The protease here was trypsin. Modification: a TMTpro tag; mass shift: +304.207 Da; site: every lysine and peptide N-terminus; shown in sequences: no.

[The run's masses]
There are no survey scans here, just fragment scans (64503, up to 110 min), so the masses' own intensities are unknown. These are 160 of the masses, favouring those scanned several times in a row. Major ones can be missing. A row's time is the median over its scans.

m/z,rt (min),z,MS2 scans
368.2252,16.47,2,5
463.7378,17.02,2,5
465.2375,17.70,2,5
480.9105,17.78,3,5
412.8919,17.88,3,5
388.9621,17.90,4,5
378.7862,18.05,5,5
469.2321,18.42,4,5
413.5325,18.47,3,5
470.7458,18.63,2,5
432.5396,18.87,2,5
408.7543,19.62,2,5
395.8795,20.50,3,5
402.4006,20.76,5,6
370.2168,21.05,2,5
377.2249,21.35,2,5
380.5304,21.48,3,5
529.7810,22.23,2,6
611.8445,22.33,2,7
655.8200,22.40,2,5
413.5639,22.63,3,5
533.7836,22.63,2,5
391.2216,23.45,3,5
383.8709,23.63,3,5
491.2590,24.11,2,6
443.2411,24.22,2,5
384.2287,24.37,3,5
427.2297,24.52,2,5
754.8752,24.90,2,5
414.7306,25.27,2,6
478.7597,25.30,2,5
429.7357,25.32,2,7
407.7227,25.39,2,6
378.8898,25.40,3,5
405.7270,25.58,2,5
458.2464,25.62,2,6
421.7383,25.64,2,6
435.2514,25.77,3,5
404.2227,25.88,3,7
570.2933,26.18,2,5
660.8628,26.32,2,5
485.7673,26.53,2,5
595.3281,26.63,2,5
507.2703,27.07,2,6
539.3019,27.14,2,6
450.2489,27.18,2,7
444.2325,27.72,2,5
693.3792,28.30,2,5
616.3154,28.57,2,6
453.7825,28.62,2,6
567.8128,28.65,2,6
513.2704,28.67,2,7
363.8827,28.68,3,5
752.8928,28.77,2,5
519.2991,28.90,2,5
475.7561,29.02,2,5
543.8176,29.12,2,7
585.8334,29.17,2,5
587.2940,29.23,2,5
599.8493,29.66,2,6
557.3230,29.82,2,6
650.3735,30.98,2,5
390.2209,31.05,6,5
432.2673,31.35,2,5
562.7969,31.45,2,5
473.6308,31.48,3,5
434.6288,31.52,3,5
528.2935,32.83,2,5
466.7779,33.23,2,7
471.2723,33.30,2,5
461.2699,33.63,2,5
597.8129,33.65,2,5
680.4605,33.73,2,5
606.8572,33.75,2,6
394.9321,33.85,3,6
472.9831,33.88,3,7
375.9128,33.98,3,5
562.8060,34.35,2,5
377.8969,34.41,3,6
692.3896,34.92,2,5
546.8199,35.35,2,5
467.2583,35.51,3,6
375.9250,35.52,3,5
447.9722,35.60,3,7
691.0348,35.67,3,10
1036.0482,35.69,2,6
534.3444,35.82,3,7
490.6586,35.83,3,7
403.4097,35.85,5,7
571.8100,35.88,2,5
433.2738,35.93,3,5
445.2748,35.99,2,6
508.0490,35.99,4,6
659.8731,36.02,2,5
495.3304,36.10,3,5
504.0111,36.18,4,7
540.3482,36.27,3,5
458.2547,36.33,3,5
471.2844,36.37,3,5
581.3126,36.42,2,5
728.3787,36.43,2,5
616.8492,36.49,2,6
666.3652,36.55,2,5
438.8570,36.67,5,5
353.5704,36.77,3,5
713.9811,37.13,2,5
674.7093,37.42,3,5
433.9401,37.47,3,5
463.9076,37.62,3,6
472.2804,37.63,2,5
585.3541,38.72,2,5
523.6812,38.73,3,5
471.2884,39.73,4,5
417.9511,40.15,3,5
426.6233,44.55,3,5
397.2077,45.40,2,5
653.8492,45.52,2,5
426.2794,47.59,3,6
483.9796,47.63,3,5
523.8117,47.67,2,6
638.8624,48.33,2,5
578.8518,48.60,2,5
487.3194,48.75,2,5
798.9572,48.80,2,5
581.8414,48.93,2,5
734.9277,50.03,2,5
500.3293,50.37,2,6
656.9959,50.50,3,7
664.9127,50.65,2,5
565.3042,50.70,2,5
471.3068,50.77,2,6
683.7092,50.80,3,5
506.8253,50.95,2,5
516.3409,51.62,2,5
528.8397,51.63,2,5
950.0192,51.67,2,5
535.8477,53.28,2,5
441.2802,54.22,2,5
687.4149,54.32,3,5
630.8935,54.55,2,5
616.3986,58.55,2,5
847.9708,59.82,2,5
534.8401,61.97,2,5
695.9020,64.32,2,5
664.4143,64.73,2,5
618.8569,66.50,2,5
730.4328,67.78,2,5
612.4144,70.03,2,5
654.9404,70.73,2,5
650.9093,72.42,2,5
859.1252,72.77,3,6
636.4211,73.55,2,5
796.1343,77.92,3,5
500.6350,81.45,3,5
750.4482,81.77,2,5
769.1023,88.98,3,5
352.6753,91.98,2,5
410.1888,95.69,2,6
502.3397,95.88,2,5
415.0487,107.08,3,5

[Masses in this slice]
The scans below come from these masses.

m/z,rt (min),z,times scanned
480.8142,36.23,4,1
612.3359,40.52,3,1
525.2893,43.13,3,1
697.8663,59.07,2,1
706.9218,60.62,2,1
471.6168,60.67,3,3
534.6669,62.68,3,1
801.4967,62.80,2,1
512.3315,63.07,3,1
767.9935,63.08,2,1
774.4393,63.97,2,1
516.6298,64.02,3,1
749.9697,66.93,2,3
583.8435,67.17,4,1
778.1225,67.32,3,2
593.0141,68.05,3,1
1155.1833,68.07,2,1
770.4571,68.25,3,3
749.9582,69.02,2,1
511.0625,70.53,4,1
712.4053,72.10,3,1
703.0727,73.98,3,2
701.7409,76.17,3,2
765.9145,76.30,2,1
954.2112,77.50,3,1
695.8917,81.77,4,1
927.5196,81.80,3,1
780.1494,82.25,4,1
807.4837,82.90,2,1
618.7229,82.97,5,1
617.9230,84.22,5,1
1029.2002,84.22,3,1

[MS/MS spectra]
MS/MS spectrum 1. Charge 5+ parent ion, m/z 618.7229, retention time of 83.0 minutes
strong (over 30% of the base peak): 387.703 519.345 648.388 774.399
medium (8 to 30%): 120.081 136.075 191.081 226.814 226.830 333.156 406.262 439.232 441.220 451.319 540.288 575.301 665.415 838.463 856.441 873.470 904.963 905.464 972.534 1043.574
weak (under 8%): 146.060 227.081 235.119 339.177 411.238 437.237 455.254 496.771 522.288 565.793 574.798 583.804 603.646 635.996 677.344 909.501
Fragment matches: y6 = 774.399; b3 = 648.388; y6++ = 387.703; b2 = 519.345; y7 = 873.470; y15++ 13C = 905.464; Imm-Y = 136.075; b1 = 406.262; y15++ = 904.963; y9 = 1043.574; y4 = 540.288; Imm-F = 120.081; y8 = 972.534; internal NFA = 333.156; y3 = 441.220; b4 = 838.463; internal PPPF = 439.232; y14++ = 856.441; y5++ = 339.177; y9++ = 522.288; y16+++ = 635.996; y5 = 677.344; internal PH = 235.119; b5 = 909.501; y7++ = 437.237; y15+++ = 603.646
Candidate sequences:
#1 TLEW(+3.99)ATSSPPPFYNFAVVPHVHER [0.90]

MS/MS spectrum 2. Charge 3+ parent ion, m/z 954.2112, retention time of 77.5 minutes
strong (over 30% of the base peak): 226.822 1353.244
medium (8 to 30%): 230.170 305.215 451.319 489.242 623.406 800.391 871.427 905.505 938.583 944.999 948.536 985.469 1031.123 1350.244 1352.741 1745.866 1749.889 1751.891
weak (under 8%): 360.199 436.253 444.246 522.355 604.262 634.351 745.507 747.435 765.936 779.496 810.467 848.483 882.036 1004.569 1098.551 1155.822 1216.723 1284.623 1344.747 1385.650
Fragment matches: precursor-NH3+++ = 948.536; y7 = 800.391; y4 = 489.242; b14++ = 1031.123; y9 = 985.469; b12++ = 938.583; whole tag = 305.215; y8 = 871.427; b6 = 905.505; y10 = 1098.551; b9 = 1216.723; y3 = 360.199; b7 = 1004.569; b11++ = 882.036; y5 = 604.262; y11++ = 765.936; b5 = 848.483; b3 = 634.351; b4 = 747.435
Candidate sequences:
#1 NTNITGVIVNKLNAPVDEQGR [0.99]

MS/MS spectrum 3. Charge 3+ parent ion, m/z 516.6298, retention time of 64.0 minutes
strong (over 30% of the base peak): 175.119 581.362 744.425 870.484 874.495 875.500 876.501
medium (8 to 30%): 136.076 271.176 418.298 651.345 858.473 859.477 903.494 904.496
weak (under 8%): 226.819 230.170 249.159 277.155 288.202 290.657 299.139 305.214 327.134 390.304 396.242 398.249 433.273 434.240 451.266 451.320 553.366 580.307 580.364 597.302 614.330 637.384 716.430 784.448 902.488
Fragment matches: b4 = 651.345; y3 = 637.384; b3 = 580.307; y4 = 784.448; b2 = 433.273; y1 = 451.320; whole tag = 305.214; y2 = 580.364
Candidate sequences:
#1 GAM(+15.99)ALFGEK [0.90]

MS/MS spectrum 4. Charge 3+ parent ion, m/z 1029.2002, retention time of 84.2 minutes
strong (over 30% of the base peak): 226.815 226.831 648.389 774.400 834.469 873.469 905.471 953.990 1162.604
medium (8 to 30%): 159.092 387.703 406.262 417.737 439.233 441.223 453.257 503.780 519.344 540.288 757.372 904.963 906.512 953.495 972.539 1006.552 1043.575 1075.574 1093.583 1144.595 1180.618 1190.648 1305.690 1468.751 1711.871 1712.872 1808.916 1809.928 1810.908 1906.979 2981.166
Against scan 1, this peptide measures about 4.00 Da lighter. Shared peaks include that scan's y3, y4, y6, y6++, y7, y8, y9 and y15++. Moved by the same mass: that scan's b4 to 834.469.
Fragment matches: y6 = 774.400; b3 = 648.389; y16++ 13C = 953.990; b4 = 834.469; b8-H2O = 1162.604; y7 = 873.469; y15 13C = 1809.928; y15++ = 904.963; y16++ = 953.495; y9 = 1043.575; y8 = 972.539; b8 = 1180.618; Imm-W = 159.092; b6 = 1006.552; b7-H2O = 1075.574; y14 13C = 1712.872; b7 = 1093.583; y10 = 1190.648; y14 = 1711.871; b2 = 519.344; y15 = 1808.916; internal PPPF = 439.233; y3 = 441.223; y6++ = 387.703; b1 = 406.262; y6-NH3 = 757.372; y4 = 540.288
Candidate sequences:
#1 TLEWATSSPPPFYNFAVVPHVHER [0.99]

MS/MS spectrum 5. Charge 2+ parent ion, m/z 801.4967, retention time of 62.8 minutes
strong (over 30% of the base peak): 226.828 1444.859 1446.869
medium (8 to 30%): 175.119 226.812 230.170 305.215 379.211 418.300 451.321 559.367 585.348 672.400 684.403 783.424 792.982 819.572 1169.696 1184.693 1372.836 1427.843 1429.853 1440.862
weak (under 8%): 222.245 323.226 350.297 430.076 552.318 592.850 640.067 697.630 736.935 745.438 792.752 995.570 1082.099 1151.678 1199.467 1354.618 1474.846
Fragment matches: y4 = 819.572; precursor-NH3++ = 792.982; y7 = 1184.693; whole tag = 305.215; y1 = 451.321; b1 = 418.300; b4 = 783.424; b7 = 1151.678; y7++ = 592.850; b6 = 995.570
Candidate sequences:
#1 IYSDVLRK [0.85]

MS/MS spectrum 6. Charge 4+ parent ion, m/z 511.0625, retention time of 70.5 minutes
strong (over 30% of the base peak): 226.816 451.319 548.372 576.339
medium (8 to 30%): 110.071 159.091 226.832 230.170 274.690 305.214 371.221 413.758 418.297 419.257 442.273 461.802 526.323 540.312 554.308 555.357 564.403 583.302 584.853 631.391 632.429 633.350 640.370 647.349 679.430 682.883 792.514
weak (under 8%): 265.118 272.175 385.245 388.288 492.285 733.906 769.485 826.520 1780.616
Fragment matches: y1 = 451.319; b8++ = 576.339; y2 = 564.403; b3 = 632.429; b5++ = 413.758; b9++ = 640.370; whole tag = 305.214; Imm-H = 110.071; b1 = 418.297; b4 = 769.485; b4++ = 385.245
Candidate sequences:
#1 ITLHGPLDQPTLK [0.99]

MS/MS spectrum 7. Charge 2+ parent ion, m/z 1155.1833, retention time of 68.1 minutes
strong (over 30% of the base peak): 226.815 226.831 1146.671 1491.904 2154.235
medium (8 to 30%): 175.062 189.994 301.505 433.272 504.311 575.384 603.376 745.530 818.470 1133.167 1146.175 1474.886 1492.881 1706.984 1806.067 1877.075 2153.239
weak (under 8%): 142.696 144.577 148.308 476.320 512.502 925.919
Fragment matches: y10 = 1491.904; precursor-NH3++ = 1146.671; b5 = 818.470; b2 = 504.311; b1 = 433.272; y12 = 1706.984; b3 = 603.376; y13 = 1806.067; precursor-H2O++ = 1146.175; y10-NH3 = 1474.886; a3 = 575.384; y14 = 1877.075; a2 = 476.320
Candidate sequences:
#1 QAVTNPQNTLFAIKR [0.90]

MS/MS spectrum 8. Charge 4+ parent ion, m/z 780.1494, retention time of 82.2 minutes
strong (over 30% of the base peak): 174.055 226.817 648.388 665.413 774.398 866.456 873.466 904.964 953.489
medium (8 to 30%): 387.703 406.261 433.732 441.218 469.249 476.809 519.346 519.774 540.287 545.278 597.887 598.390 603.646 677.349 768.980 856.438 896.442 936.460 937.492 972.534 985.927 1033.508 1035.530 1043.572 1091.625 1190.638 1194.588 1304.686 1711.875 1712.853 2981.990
Relative to scan 4, this peptide measures about 31.99 Da heavier. The peaks in common include that scan's y6++, y7, y8, y9, y10, y14, y15++ and y16++. Moved by the same mass: that scan's b4 to 866.456.
Fragment matches: y15++ = 904.964; y6 = 774.398; y16++ = 953.489; b3 = 648.388; b4 = 866.456; y7 = 873.466; b5 = 937.492; b2 = 519.346; y6++ = 387.703; y9 = 1043.572; y14++ = 856.438; y15+++ = 603.646; y8 = 972.534; y14 = 1711.875; y3 = 441.218; b1 = 406.261; y11 = 1304.686; b8-H2O = 1194.588; y10 = 1190.638; y15-NH3++ = 896.442; y4 = 540.287; y5 = 677.349
Candidate sequences:
#1 TLEW(+31.99)ATSSPPPFYNFAVVPHVHER [0.90]

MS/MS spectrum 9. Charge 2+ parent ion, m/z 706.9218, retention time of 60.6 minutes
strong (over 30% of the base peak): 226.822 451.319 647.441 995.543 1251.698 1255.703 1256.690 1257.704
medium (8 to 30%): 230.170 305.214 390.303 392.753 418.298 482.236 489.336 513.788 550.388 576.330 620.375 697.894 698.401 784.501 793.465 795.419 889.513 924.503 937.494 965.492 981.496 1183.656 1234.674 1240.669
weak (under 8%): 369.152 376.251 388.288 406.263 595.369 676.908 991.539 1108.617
Fragment matches: y9 = 995.543; b1 = 418.298; y7 = 793.465; b3 = 620.375; whole tag = 305.214; b2 = 489.336; precursor-NH3++ = 698.401; y8 = 924.503; b6 = 889.513; a1 = 390.303; b7++ = 513.788; y5 = 595.369
Candidate sequences:
#1 IAMPTAHLVR [0.99]

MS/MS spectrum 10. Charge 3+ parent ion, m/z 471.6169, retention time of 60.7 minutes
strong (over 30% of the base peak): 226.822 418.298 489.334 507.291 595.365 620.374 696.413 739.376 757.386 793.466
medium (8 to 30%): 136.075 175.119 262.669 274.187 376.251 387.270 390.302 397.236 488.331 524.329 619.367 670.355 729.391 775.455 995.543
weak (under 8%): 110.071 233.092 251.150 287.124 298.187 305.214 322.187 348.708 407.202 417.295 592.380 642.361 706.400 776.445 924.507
Same neutral mass as scan 9, at another charge and at about the same time. Recurring here: that scan's b1, b2, b3, y5, y7, y8 and y9.
Fragment matches: b2 = 489.334; y7 = 793.466; b1 = 418.298; b3 = 620.374; y6 = 696.413; y5 = 595.365; y4 = 524.329; y3 = 387.270; y4++ = 262.669; a1 = 390.302; y7++ = 397.236; y1 = 175.119; y7-H2O = 775.455; y2 = 274.187; y9 = 995.543; whole tag = 305.214; Imm-H = 110.071; a3 = 592.380; internal AHL = 322.187; y5++ = 298.187; y6++ = 348.708; y7-NH3 = 776.445; internal HL = 251.150; y8 = 924.507; internal PTAH = 407.202
Candidate sequences:
#1 IAMPTAHLVR [0.99]

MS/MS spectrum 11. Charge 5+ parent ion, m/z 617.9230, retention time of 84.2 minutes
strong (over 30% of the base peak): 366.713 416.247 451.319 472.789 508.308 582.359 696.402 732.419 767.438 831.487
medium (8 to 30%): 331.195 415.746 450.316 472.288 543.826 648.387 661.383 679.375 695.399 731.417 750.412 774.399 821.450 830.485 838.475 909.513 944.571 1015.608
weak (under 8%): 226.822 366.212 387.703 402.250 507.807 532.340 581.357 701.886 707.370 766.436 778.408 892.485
Same neutral mass as scan 4, in a different charge state and at about the same time. Shared peaks include scan 4's b3, y6 and y6++.
Fragment matches: y6 = 774.399; b3 = 648.387; y6++ = 387.703
Candidate sequences:
#1 TLEWATSSPPPFYNFAVVPHVHER [0.60]
Probable co-eluting peptide: NIEAVLAAANMK, charge 3, m/z 618.37; its peaks: y1 = 451.319; b2 = 532.340; y2 = 582.359; b3 = 661.383; y3 = 696.402; b4 = 732.419; y4 = 767.438; b5 = 831.487; y5 = 838.475; y6 = 909.513; b6 = 944.571; b7 = 1015.608

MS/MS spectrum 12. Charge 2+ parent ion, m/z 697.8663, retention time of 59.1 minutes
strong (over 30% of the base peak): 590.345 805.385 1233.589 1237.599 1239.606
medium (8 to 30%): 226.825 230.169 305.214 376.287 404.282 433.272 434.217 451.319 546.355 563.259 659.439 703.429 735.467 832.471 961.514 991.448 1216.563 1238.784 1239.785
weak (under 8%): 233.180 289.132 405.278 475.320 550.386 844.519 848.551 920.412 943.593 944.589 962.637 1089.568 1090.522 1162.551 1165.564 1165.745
Fragment matches: y6 = 805.385; b3 = 590.345; y8 = 991.448; b5 = 832.471; y3 = 434.217; b1 = 404.282; y4 = 563.259; b4 = 703.429; b6 = 961.514; whole tag = 305.214; a1 = 376.287; y7 = 920.412; b7 = 1089.568; y2-NH3 = 289.132; b2 = 475.320
Candidate sequences:
#1 VADLEEQMR [0.99]
Probable co-eluting peptide: QLIGQVK, charge 2, m/z 697.45; its peaks: y1 = 451.319; b2 = 546.355; y2 = 550.386; b3 = 659.439; y4 = 735.467; b5 = 844.519; y5 = 848.551; b6 = 943.593

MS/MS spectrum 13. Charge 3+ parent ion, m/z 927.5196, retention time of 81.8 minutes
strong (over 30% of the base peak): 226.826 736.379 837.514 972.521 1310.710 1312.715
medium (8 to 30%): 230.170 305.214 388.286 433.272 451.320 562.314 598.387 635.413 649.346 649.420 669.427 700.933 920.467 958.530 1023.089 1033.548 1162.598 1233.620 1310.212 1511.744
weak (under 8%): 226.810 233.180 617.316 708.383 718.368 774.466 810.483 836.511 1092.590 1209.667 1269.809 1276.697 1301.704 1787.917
Fragment matches: y5 = 837.514; b12++ = 972.521; b4 = 736.379; whole tag = 305.214; y1 = 451.320; b9 = 1233.620; y3 = 669.427; y6++ = 635.413; b1 = 433.272; b3 = 649.346; y2 = 598.387; b2 = 562.314; b8 = 1162.598; y13++ = 1023.089; b6 = 920.467; b11 = 1511.744; b7 = 1033.548; y7++ = 700.933; y6 = 1269.809; a4 = 708.383; y8++ = 774.466; b4-H2O = 718.368
Candidate sequences:
#1 QESSPSLEAFMKPAAFK [0.99]

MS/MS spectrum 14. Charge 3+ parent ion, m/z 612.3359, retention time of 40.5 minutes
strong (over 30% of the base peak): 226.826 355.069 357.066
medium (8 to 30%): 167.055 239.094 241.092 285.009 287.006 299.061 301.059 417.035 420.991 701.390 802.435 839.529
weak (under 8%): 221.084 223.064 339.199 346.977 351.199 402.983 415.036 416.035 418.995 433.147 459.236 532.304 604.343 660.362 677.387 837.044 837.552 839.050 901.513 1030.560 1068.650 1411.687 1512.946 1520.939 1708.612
Fragment matches: y7 = 701.390; y8 = 802.435; b3-NH3 = 660.362; y10 = 1030.560; y7++ = 351.199; b3 = 677.387; b3++ = 339.199; b5-NH3++ = 459.236; y6 = 604.343; y9 = 901.513
Candidate sequences:
#1 SRQ(+0.98)QEVTPAGTSIR [0.70]

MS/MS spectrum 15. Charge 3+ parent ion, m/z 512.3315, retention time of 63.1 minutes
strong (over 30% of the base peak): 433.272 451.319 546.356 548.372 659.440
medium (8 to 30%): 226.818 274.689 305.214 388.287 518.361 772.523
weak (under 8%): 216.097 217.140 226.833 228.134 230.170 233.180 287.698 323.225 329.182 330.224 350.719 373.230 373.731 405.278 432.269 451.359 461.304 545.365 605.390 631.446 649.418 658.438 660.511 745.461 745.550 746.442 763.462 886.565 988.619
Fragment matches: b2 = 546.356; y2 = 548.372; b1 = 433.272; b3 = 659.440; y1 = 451.319; y2++ = 274.689; b4 = 772.523; a2 = 518.361; whole tag = 305.214; internal NT = 216.097; b5 = 886.565; internal LN = 228.134; a1 = 405.278; y3 = 649.418; y4 = 763.462; y4-NH3 = 746.442; y4-H2O++ = 373.230; a3 = 631.446; internal LNT = 329.182
Candidate sequences:
#1 QIILNTPK [0.99]

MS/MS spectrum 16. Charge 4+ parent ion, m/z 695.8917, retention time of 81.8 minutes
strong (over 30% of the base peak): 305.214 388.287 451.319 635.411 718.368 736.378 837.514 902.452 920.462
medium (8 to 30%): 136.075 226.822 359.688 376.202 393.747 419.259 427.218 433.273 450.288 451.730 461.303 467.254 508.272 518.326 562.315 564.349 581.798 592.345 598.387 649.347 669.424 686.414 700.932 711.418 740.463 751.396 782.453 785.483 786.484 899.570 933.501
Same neutral mass as scan 13, in a different charge state and at about the same time. Recurring here: scan 13's b4, b6, y1, y2, y3, y5, y6++ and y7++.
Fragment matches: y5 = 837.514; b4 = 736.378; whole tag = 305.214; b6 = 920.462; y1 = 451.319; b6-H2O = 902.452; y6++ = 635.411; b4-H2O = 718.368; internal FMK = 711.418; y2 = 598.387; y3 = 669.424; b3 = 649.347; internal MK = 564.349; internal PSLE = 427.218; b1 = 433.273; y5++ = 419.259; b2 = 562.315; y7++ = 700.932; internal AFMK = 782.453; y4 = 740.463
Candidate sequences:
#1 QESSPSLEAFMKPAAFK [0.99]

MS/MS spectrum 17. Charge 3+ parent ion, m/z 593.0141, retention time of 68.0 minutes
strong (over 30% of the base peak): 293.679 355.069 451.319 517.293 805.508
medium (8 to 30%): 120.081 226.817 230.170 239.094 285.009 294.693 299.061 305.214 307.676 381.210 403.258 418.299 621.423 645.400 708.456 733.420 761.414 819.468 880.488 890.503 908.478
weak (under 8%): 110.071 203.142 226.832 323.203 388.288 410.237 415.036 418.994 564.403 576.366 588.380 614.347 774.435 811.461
Fragment matches: y1 = 451.319; b6 = 890.503; b5 = 819.468; y3 = 645.400; y2++ = 294.693; whole tag = 305.214; b1 = 418.299; y4 = 774.435; y2 = 588.380; y3++ = 323.203; b3 = 576.366; Imm-H = 110.071
Candidate sequences:
#1 ITGWGALEGHK [0.99]

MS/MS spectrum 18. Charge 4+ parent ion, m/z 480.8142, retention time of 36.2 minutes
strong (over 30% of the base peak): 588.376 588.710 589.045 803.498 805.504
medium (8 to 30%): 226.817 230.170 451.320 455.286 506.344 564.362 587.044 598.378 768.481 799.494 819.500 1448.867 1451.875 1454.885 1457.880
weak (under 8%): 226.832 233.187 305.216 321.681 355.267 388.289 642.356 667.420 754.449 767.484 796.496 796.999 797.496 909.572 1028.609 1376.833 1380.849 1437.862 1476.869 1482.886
Fragment matches: y4++ = 506.344; b3++ = 455.286; y1 = 451.320; whole tag = 305.216; b3 = 909.572
Candidate sequences:
#1 KGDAGKK [0.80]

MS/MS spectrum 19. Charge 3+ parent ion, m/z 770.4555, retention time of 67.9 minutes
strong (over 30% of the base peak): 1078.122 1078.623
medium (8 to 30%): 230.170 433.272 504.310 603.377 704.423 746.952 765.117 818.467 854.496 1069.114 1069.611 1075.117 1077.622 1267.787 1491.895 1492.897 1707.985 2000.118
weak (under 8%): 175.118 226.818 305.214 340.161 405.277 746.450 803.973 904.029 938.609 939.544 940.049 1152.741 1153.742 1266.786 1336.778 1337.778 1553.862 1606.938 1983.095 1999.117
The same neutral mass as scan 7, in a different charge state and at about the same time. The peaks in common include that scan's b1, b2, b3, b5 and y10.
Fragment matches: b5 = 818.467; b1 = 433.272; b2 = 504.310; b3 = 603.377; b4 = 704.423; y10 = 1491.895; y1 = 175.118; y5 = 938.609; y10++ = 746.450; whole tag = 305.214; y8 = 1266.786; a1 = 405.277; internal NPQ = 340.161; y7 = 1152.741
Candidate sequences:
#1 QAVTNPQNTLFAIKR [0.99]

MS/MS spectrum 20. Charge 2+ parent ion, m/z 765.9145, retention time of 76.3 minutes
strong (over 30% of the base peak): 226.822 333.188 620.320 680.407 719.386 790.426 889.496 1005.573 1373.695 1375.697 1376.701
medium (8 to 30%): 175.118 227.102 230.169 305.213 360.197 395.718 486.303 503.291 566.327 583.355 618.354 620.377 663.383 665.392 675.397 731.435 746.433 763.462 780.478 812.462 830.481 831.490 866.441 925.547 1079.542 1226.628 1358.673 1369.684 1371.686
Fragment matches: y3 = 333.188; b2 = 566.327; y1 = 175.118; b4 = 812.462; b3 = 665.392; y10 = 1079.542; b5 = 925.547; y8 = 866.441; whole tag = 305.213
Candidate sequences:
#1 FNVFIGTDSAR [0.99]
Probable co-eluting peptide: GEEVAVLTDAPEVPPPITR, charge 3, m/z 765.42; its peaks: y4 = 486.303; y5 = 583.355; b3 = 620.320; y6 = 680.407; b4 = 719.386; b5 = 790.426; b6 = 889.496; y9 = 1005.573

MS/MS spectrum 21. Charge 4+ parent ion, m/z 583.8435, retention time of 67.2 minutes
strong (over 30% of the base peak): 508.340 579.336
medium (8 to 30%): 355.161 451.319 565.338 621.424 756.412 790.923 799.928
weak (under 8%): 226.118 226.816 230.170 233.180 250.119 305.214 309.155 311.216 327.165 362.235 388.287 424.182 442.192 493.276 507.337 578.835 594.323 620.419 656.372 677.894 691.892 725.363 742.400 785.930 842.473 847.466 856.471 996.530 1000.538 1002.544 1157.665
Fragment matches: b5++ = 579.336; y2 = 508.340; y3 = 621.424; b10-H2O++ = 790.923; b10++ = 799.928; y1 = 451.319; b9++ = 756.412; internal PGAE = 355.161; b3 = 594.323; whole tag = 305.214; b8++ = 691.892; internal PGA = 226.118; internal PGAES = 442.192; b7++ = 656.372; b4 = 725.363; b11++ = 856.471; b2 = 493.276; y3++ = 311.216; b11-H2O++ = 847.466; b1 = 362.235; b5 = 1157.665
Candidate sequences:
#1 GMTMKPGAESIIGK [0.99]

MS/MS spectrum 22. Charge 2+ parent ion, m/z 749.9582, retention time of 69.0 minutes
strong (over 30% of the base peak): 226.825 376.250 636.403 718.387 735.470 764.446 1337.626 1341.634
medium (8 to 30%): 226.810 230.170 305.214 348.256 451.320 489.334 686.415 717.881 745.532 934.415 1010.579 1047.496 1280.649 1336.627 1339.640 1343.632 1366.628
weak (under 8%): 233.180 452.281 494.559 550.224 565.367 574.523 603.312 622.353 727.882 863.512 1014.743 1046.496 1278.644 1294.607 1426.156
Fragment matches: y4 = 764.446; b3 = 636.403; b4 = 735.470; b1 = 376.250; y1 = 451.320; b2 = 489.334; whole tag = 305.214; a1 = 348.256; y6 = 1010.579; y5 = 863.512
Candidate sequences:
#1 AIFVPTDK [0.80]

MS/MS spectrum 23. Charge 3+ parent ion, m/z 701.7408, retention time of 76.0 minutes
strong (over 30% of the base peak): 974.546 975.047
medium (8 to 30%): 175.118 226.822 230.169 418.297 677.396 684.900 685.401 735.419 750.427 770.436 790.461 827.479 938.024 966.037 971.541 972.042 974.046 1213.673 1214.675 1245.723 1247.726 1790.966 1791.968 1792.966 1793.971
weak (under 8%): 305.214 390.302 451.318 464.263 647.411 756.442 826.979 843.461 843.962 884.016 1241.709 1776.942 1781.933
Fragment matches: b7++ = 677.396; b1 = 418.297; y8++ 13C = 685.401; y5 = 750.427; y1 = 175.118; b4 = 735.419; y8++ = 684.900; b9++ 13C = 827.479; b8++ = 770.436; y11++ 13C = 843.962; b9++ = 826.979; whole tag = 305.214; y11++ = 843.461; a1 = 390.302
Candidate sequences:
#1 LTTDKGEWLLYR [0.99]

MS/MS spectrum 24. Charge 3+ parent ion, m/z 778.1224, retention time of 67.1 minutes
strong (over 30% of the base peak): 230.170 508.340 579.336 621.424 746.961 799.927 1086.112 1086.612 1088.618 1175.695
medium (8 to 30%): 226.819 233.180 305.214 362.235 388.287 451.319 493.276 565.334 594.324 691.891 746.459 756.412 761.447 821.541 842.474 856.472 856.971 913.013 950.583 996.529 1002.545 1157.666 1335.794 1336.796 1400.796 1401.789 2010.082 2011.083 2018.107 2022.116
The same neutral mass as scan 21, in a different charge state and at about the same time. Shared peaks include that scan's b5++, b8++, b9++, b10++, b11++, y1, y2 and y3.
Fragment matches: b5++ = 579.336; y2 = 508.340; y9 = 1175.695; y3 = 621.424; b10++ = 799.927; b9++ = 756.412; y5 = 821.541; b11++ 13C = 856.971; y1 = 451.319; whole tag = 305.214; b11++ = 856.472; b5 = 1157.666; b3 = 594.324; b12++ = 913.013; b2 = 493.276; b8++ = 691.891; b1 = 362.235; y6 = 950.583
Candidate sequences:
#1 GMTMKPGAESIIGK [0.99]

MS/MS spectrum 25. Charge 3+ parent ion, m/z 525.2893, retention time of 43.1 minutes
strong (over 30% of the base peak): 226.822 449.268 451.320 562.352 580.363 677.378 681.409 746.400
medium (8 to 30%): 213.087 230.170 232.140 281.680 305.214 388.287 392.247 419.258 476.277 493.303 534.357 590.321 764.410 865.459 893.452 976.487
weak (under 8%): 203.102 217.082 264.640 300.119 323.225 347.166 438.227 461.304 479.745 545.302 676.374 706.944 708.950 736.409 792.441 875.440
Fragment matches: y1 = 451.320; b4 = 677.378; b3 = 562.352; y2 = 580.363; b2 = 449.268; b5-H2O = 746.400; y3 = 681.409; b5 = 764.410; b6 = 893.452; whole tag = 305.214; y2-H2O++ = 281.680; a3 = 534.357; b1 = 392.247; a6 = 865.459; b7-H2O = 976.487; internal SE = 217.082; y4-H2O = 792.441; b6-H2O = 875.440
Candidate sequences:
#1 SGLDSETEK [0.99]

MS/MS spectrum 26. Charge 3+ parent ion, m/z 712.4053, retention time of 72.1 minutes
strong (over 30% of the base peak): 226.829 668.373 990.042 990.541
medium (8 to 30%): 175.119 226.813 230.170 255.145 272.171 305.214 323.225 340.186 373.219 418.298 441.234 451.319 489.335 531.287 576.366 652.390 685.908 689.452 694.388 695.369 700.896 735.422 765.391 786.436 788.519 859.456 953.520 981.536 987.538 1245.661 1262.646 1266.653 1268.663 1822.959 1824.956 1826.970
Fragment matches: y8++ = 700.896; b1 = 418.298; y5-NH3 = 765.391; y11++ = 859.456; b8++ = 786.436; y1 = 175.119; b4 = 735.422; whole tag = 305.214
Candidate sequences:
#1 LTTDKGEW(+31.99)LLYR [0.40]

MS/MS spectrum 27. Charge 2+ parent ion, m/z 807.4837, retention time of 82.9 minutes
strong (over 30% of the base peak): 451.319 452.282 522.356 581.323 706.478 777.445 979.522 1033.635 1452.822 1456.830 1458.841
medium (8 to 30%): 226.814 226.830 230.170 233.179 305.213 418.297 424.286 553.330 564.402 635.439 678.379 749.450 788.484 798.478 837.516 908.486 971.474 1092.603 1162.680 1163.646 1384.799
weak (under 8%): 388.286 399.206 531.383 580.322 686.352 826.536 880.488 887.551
Fragment matches: b2 = 581.323; y7 = 1033.635; b1 = 452.282; y1 = 451.319; y2 = 522.356; b4 = 777.445; b6 = 979.522; y4 = 706.478; y3 = 635.439; y5 = 837.516; b7 = 1092.603; b5 = 908.486; whole tag = 305.213; a2 = 553.330; a1 = 424.286; b8 = 1163.646; a4 = 749.450; b3 = 678.379; y8 = 1162.680; precursor-H2O++ = 798.478; internal PVMA = 399.206; a5 = 880.488
Candidate sequences:
#1 FEPVMALAK [0.99]

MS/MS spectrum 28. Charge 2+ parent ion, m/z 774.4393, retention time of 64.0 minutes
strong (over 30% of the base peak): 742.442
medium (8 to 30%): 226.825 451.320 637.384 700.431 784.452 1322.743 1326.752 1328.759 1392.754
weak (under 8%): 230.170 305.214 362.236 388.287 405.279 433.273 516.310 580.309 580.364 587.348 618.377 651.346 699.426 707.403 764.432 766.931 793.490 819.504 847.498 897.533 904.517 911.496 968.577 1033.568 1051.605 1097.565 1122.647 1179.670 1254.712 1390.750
Same neutral mass as scan 3, at another charge and at about the same time. The peaks in common include that scan's b2, b3, b4, y1, y2, y3 and y4.
Fragment matches: precursor-CH4SO++ = 742.442; y3 = 637.384; y4 = 784.452; y1 = 451.320; b5-CH4SO = 700.431; b6-CH4SO = 847.498; b2 = 433.273; b5 = 764.432; b4-CH4SO = 587.348; whole tag = 305.214; y5 = 897.533; y6 = 968.577; b8-CH4SO = 1033.568; b4 = 651.346; b3-CH4SO = 516.310; y7-CH4SO = 1051.605; b6 = 911.496; b1 = 362.236; b3 = 580.309; a2 = 405.279; b8 = 1097.565; y2 = 580.364; y8-CH4SO = 1122.647; b7-CH4SO = 904.517
Candidate sequences:
#1 GAM(+15.99)ALFGEK [0.99]

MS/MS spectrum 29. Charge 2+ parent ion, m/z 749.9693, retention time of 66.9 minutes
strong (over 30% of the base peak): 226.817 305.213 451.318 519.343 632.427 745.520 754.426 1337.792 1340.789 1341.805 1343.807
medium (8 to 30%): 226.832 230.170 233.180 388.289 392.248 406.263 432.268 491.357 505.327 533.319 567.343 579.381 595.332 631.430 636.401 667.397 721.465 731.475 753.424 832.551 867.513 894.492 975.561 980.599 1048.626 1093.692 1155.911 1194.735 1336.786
Fragment matches: b3 = 632.427; b4 = 745.520; y1 = 451.318; whole tag = 305.213; b2 = 519.343; y4 = 754.426; b1 = 406.263; y3 = 667.397; y5 = 867.513; b5 = 832.551; y6 = 980.599; y7 = 1093.692; b7 = 1048.626; a2 = 491.357
Candidate sequences:
#1 TLLLSSEK [0.99]

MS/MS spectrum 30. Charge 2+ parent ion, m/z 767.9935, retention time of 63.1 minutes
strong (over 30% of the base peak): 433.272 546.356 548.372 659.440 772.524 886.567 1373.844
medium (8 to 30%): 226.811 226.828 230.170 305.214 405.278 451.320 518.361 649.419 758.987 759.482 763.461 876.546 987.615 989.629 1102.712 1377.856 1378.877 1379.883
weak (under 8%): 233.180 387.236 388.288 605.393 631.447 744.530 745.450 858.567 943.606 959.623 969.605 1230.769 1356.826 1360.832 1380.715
Same neutral mass as scan 15, in a different charge state and at about the same time. Recurring here: scan 15's b2, b3, b4, b5, y1, y2, y3 and y4.
Fragment matches: y2 = 548.372; b3 = 659.440; b1 = 433.272; b2 = 546.356; b4 = 772.524; b5 = 886.567; b6 = 987.615; y5 = 876.546; y3 = 649.419; y4 = 763.461; precursor-NH3++ = 759.482; y6 = 989.629; a2 = 518.361; whole tag = 305.214; y1 = 451.320; y7 = 1102.712; a1 = 405.278; precursor-H2O++ = 758.987; a3 = 631.447; b6-H2O = 969.605; a6 = 959.623; a4 = 744.530; a5 = 858.567; y4-H2O = 745.450
Candidate sequences:
#1 QIILNTPK [0.99]

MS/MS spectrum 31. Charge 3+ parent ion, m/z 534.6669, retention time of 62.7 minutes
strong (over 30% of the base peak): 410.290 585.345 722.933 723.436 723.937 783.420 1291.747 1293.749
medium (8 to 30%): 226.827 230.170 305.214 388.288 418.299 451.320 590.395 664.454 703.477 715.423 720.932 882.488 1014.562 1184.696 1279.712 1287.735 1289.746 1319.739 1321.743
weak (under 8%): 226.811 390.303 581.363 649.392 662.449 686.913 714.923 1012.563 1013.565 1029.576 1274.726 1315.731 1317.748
Same neutral mass as scan 5, in a different charge state and at about the same time. Shared peaks include scan 5's b1, b4, y1 and y7.
Fragment matches: y4++ = 410.290; b4 = 783.420; b1 = 418.299; y1 = 451.320; whole tag = 305.214; y2-NH3 = 590.395; b5 = 882.488; y3-NH3 = 703.477; y7 = 1184.696; b2 = 581.363; a1 = 390.303
Candidate sequences:
#1 IYSDVLRK [0.99]

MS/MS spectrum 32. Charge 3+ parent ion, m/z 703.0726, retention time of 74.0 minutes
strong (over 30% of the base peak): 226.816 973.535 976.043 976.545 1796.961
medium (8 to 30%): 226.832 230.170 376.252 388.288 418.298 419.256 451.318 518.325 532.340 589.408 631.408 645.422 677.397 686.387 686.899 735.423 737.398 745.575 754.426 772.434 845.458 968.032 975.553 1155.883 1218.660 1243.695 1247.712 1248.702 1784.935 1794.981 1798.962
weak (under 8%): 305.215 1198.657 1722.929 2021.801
Fragment matches: y8++ = 686.899; b1 = 418.298; y11++ = 845.458; b7++ = 677.397; b4 = 735.423; y5-NH3 = 737.398; b8++ = 772.434; y5 = 754.426; whole tag = 305.215
Candidate sequences:
#1 LTTDKGEW(+3.99)LLYR [0.40]

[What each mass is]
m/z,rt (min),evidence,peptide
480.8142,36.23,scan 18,KGDAGKK (uncertain)
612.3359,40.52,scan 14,SRQ(+0.98)QEVTPAGTSIR (uncertain)
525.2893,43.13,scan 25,SGLDSETEK
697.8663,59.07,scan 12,VADLEEQMR
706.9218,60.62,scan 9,IAMPTAHLVR
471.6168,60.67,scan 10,IAMPTAHLVR
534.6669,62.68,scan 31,IYSDVLRK
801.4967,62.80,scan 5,IYSDVLRK
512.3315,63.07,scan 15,QIILNTPK
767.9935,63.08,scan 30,QIILNTPK
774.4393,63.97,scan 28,GAM(+15.99)ALFGEK
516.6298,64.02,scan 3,GAM(+15.99)ALFGEK
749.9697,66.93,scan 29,TLLLSSEK
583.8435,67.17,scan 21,GMTMKPGAESIIGK
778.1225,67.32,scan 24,GMTMKPGAESIIGK
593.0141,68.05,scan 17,ITGWGALEGHK
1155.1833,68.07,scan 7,QAVTNPQNTLFAIKR
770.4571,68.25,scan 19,QAVTNPQNTLFAIKR
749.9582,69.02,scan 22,AIFVPTDK (uncertain)
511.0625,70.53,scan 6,ITLHGPLDQPTLK
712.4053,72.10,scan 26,LTTDKGEW(+31.99)LLYR (only a guess)
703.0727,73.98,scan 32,LTTDKGEW(+3.99)LLYR (only a guess)
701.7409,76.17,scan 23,LTTDKGEWLLYR
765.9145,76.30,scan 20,FNVFIGTDSAR
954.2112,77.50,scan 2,NTNITGVIVNKLNAPVDEQGR
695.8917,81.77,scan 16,QESSPSLEAFMKPAAFK
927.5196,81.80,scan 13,QESSPSLEAFMKPAAFK
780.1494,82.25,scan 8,TLEW(+31.99)ATSSPPPFYNFAVVPHVHER
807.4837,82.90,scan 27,FEPVMALAK
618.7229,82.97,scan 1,TLEW(+3.99)ATSSPPPFYNFAVVPHVHER
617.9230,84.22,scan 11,TLEWATSSPPPFYNFAVVPHVHER (uncertain)
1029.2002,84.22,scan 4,TLEWATSSPPPFYNFAVVPHVHER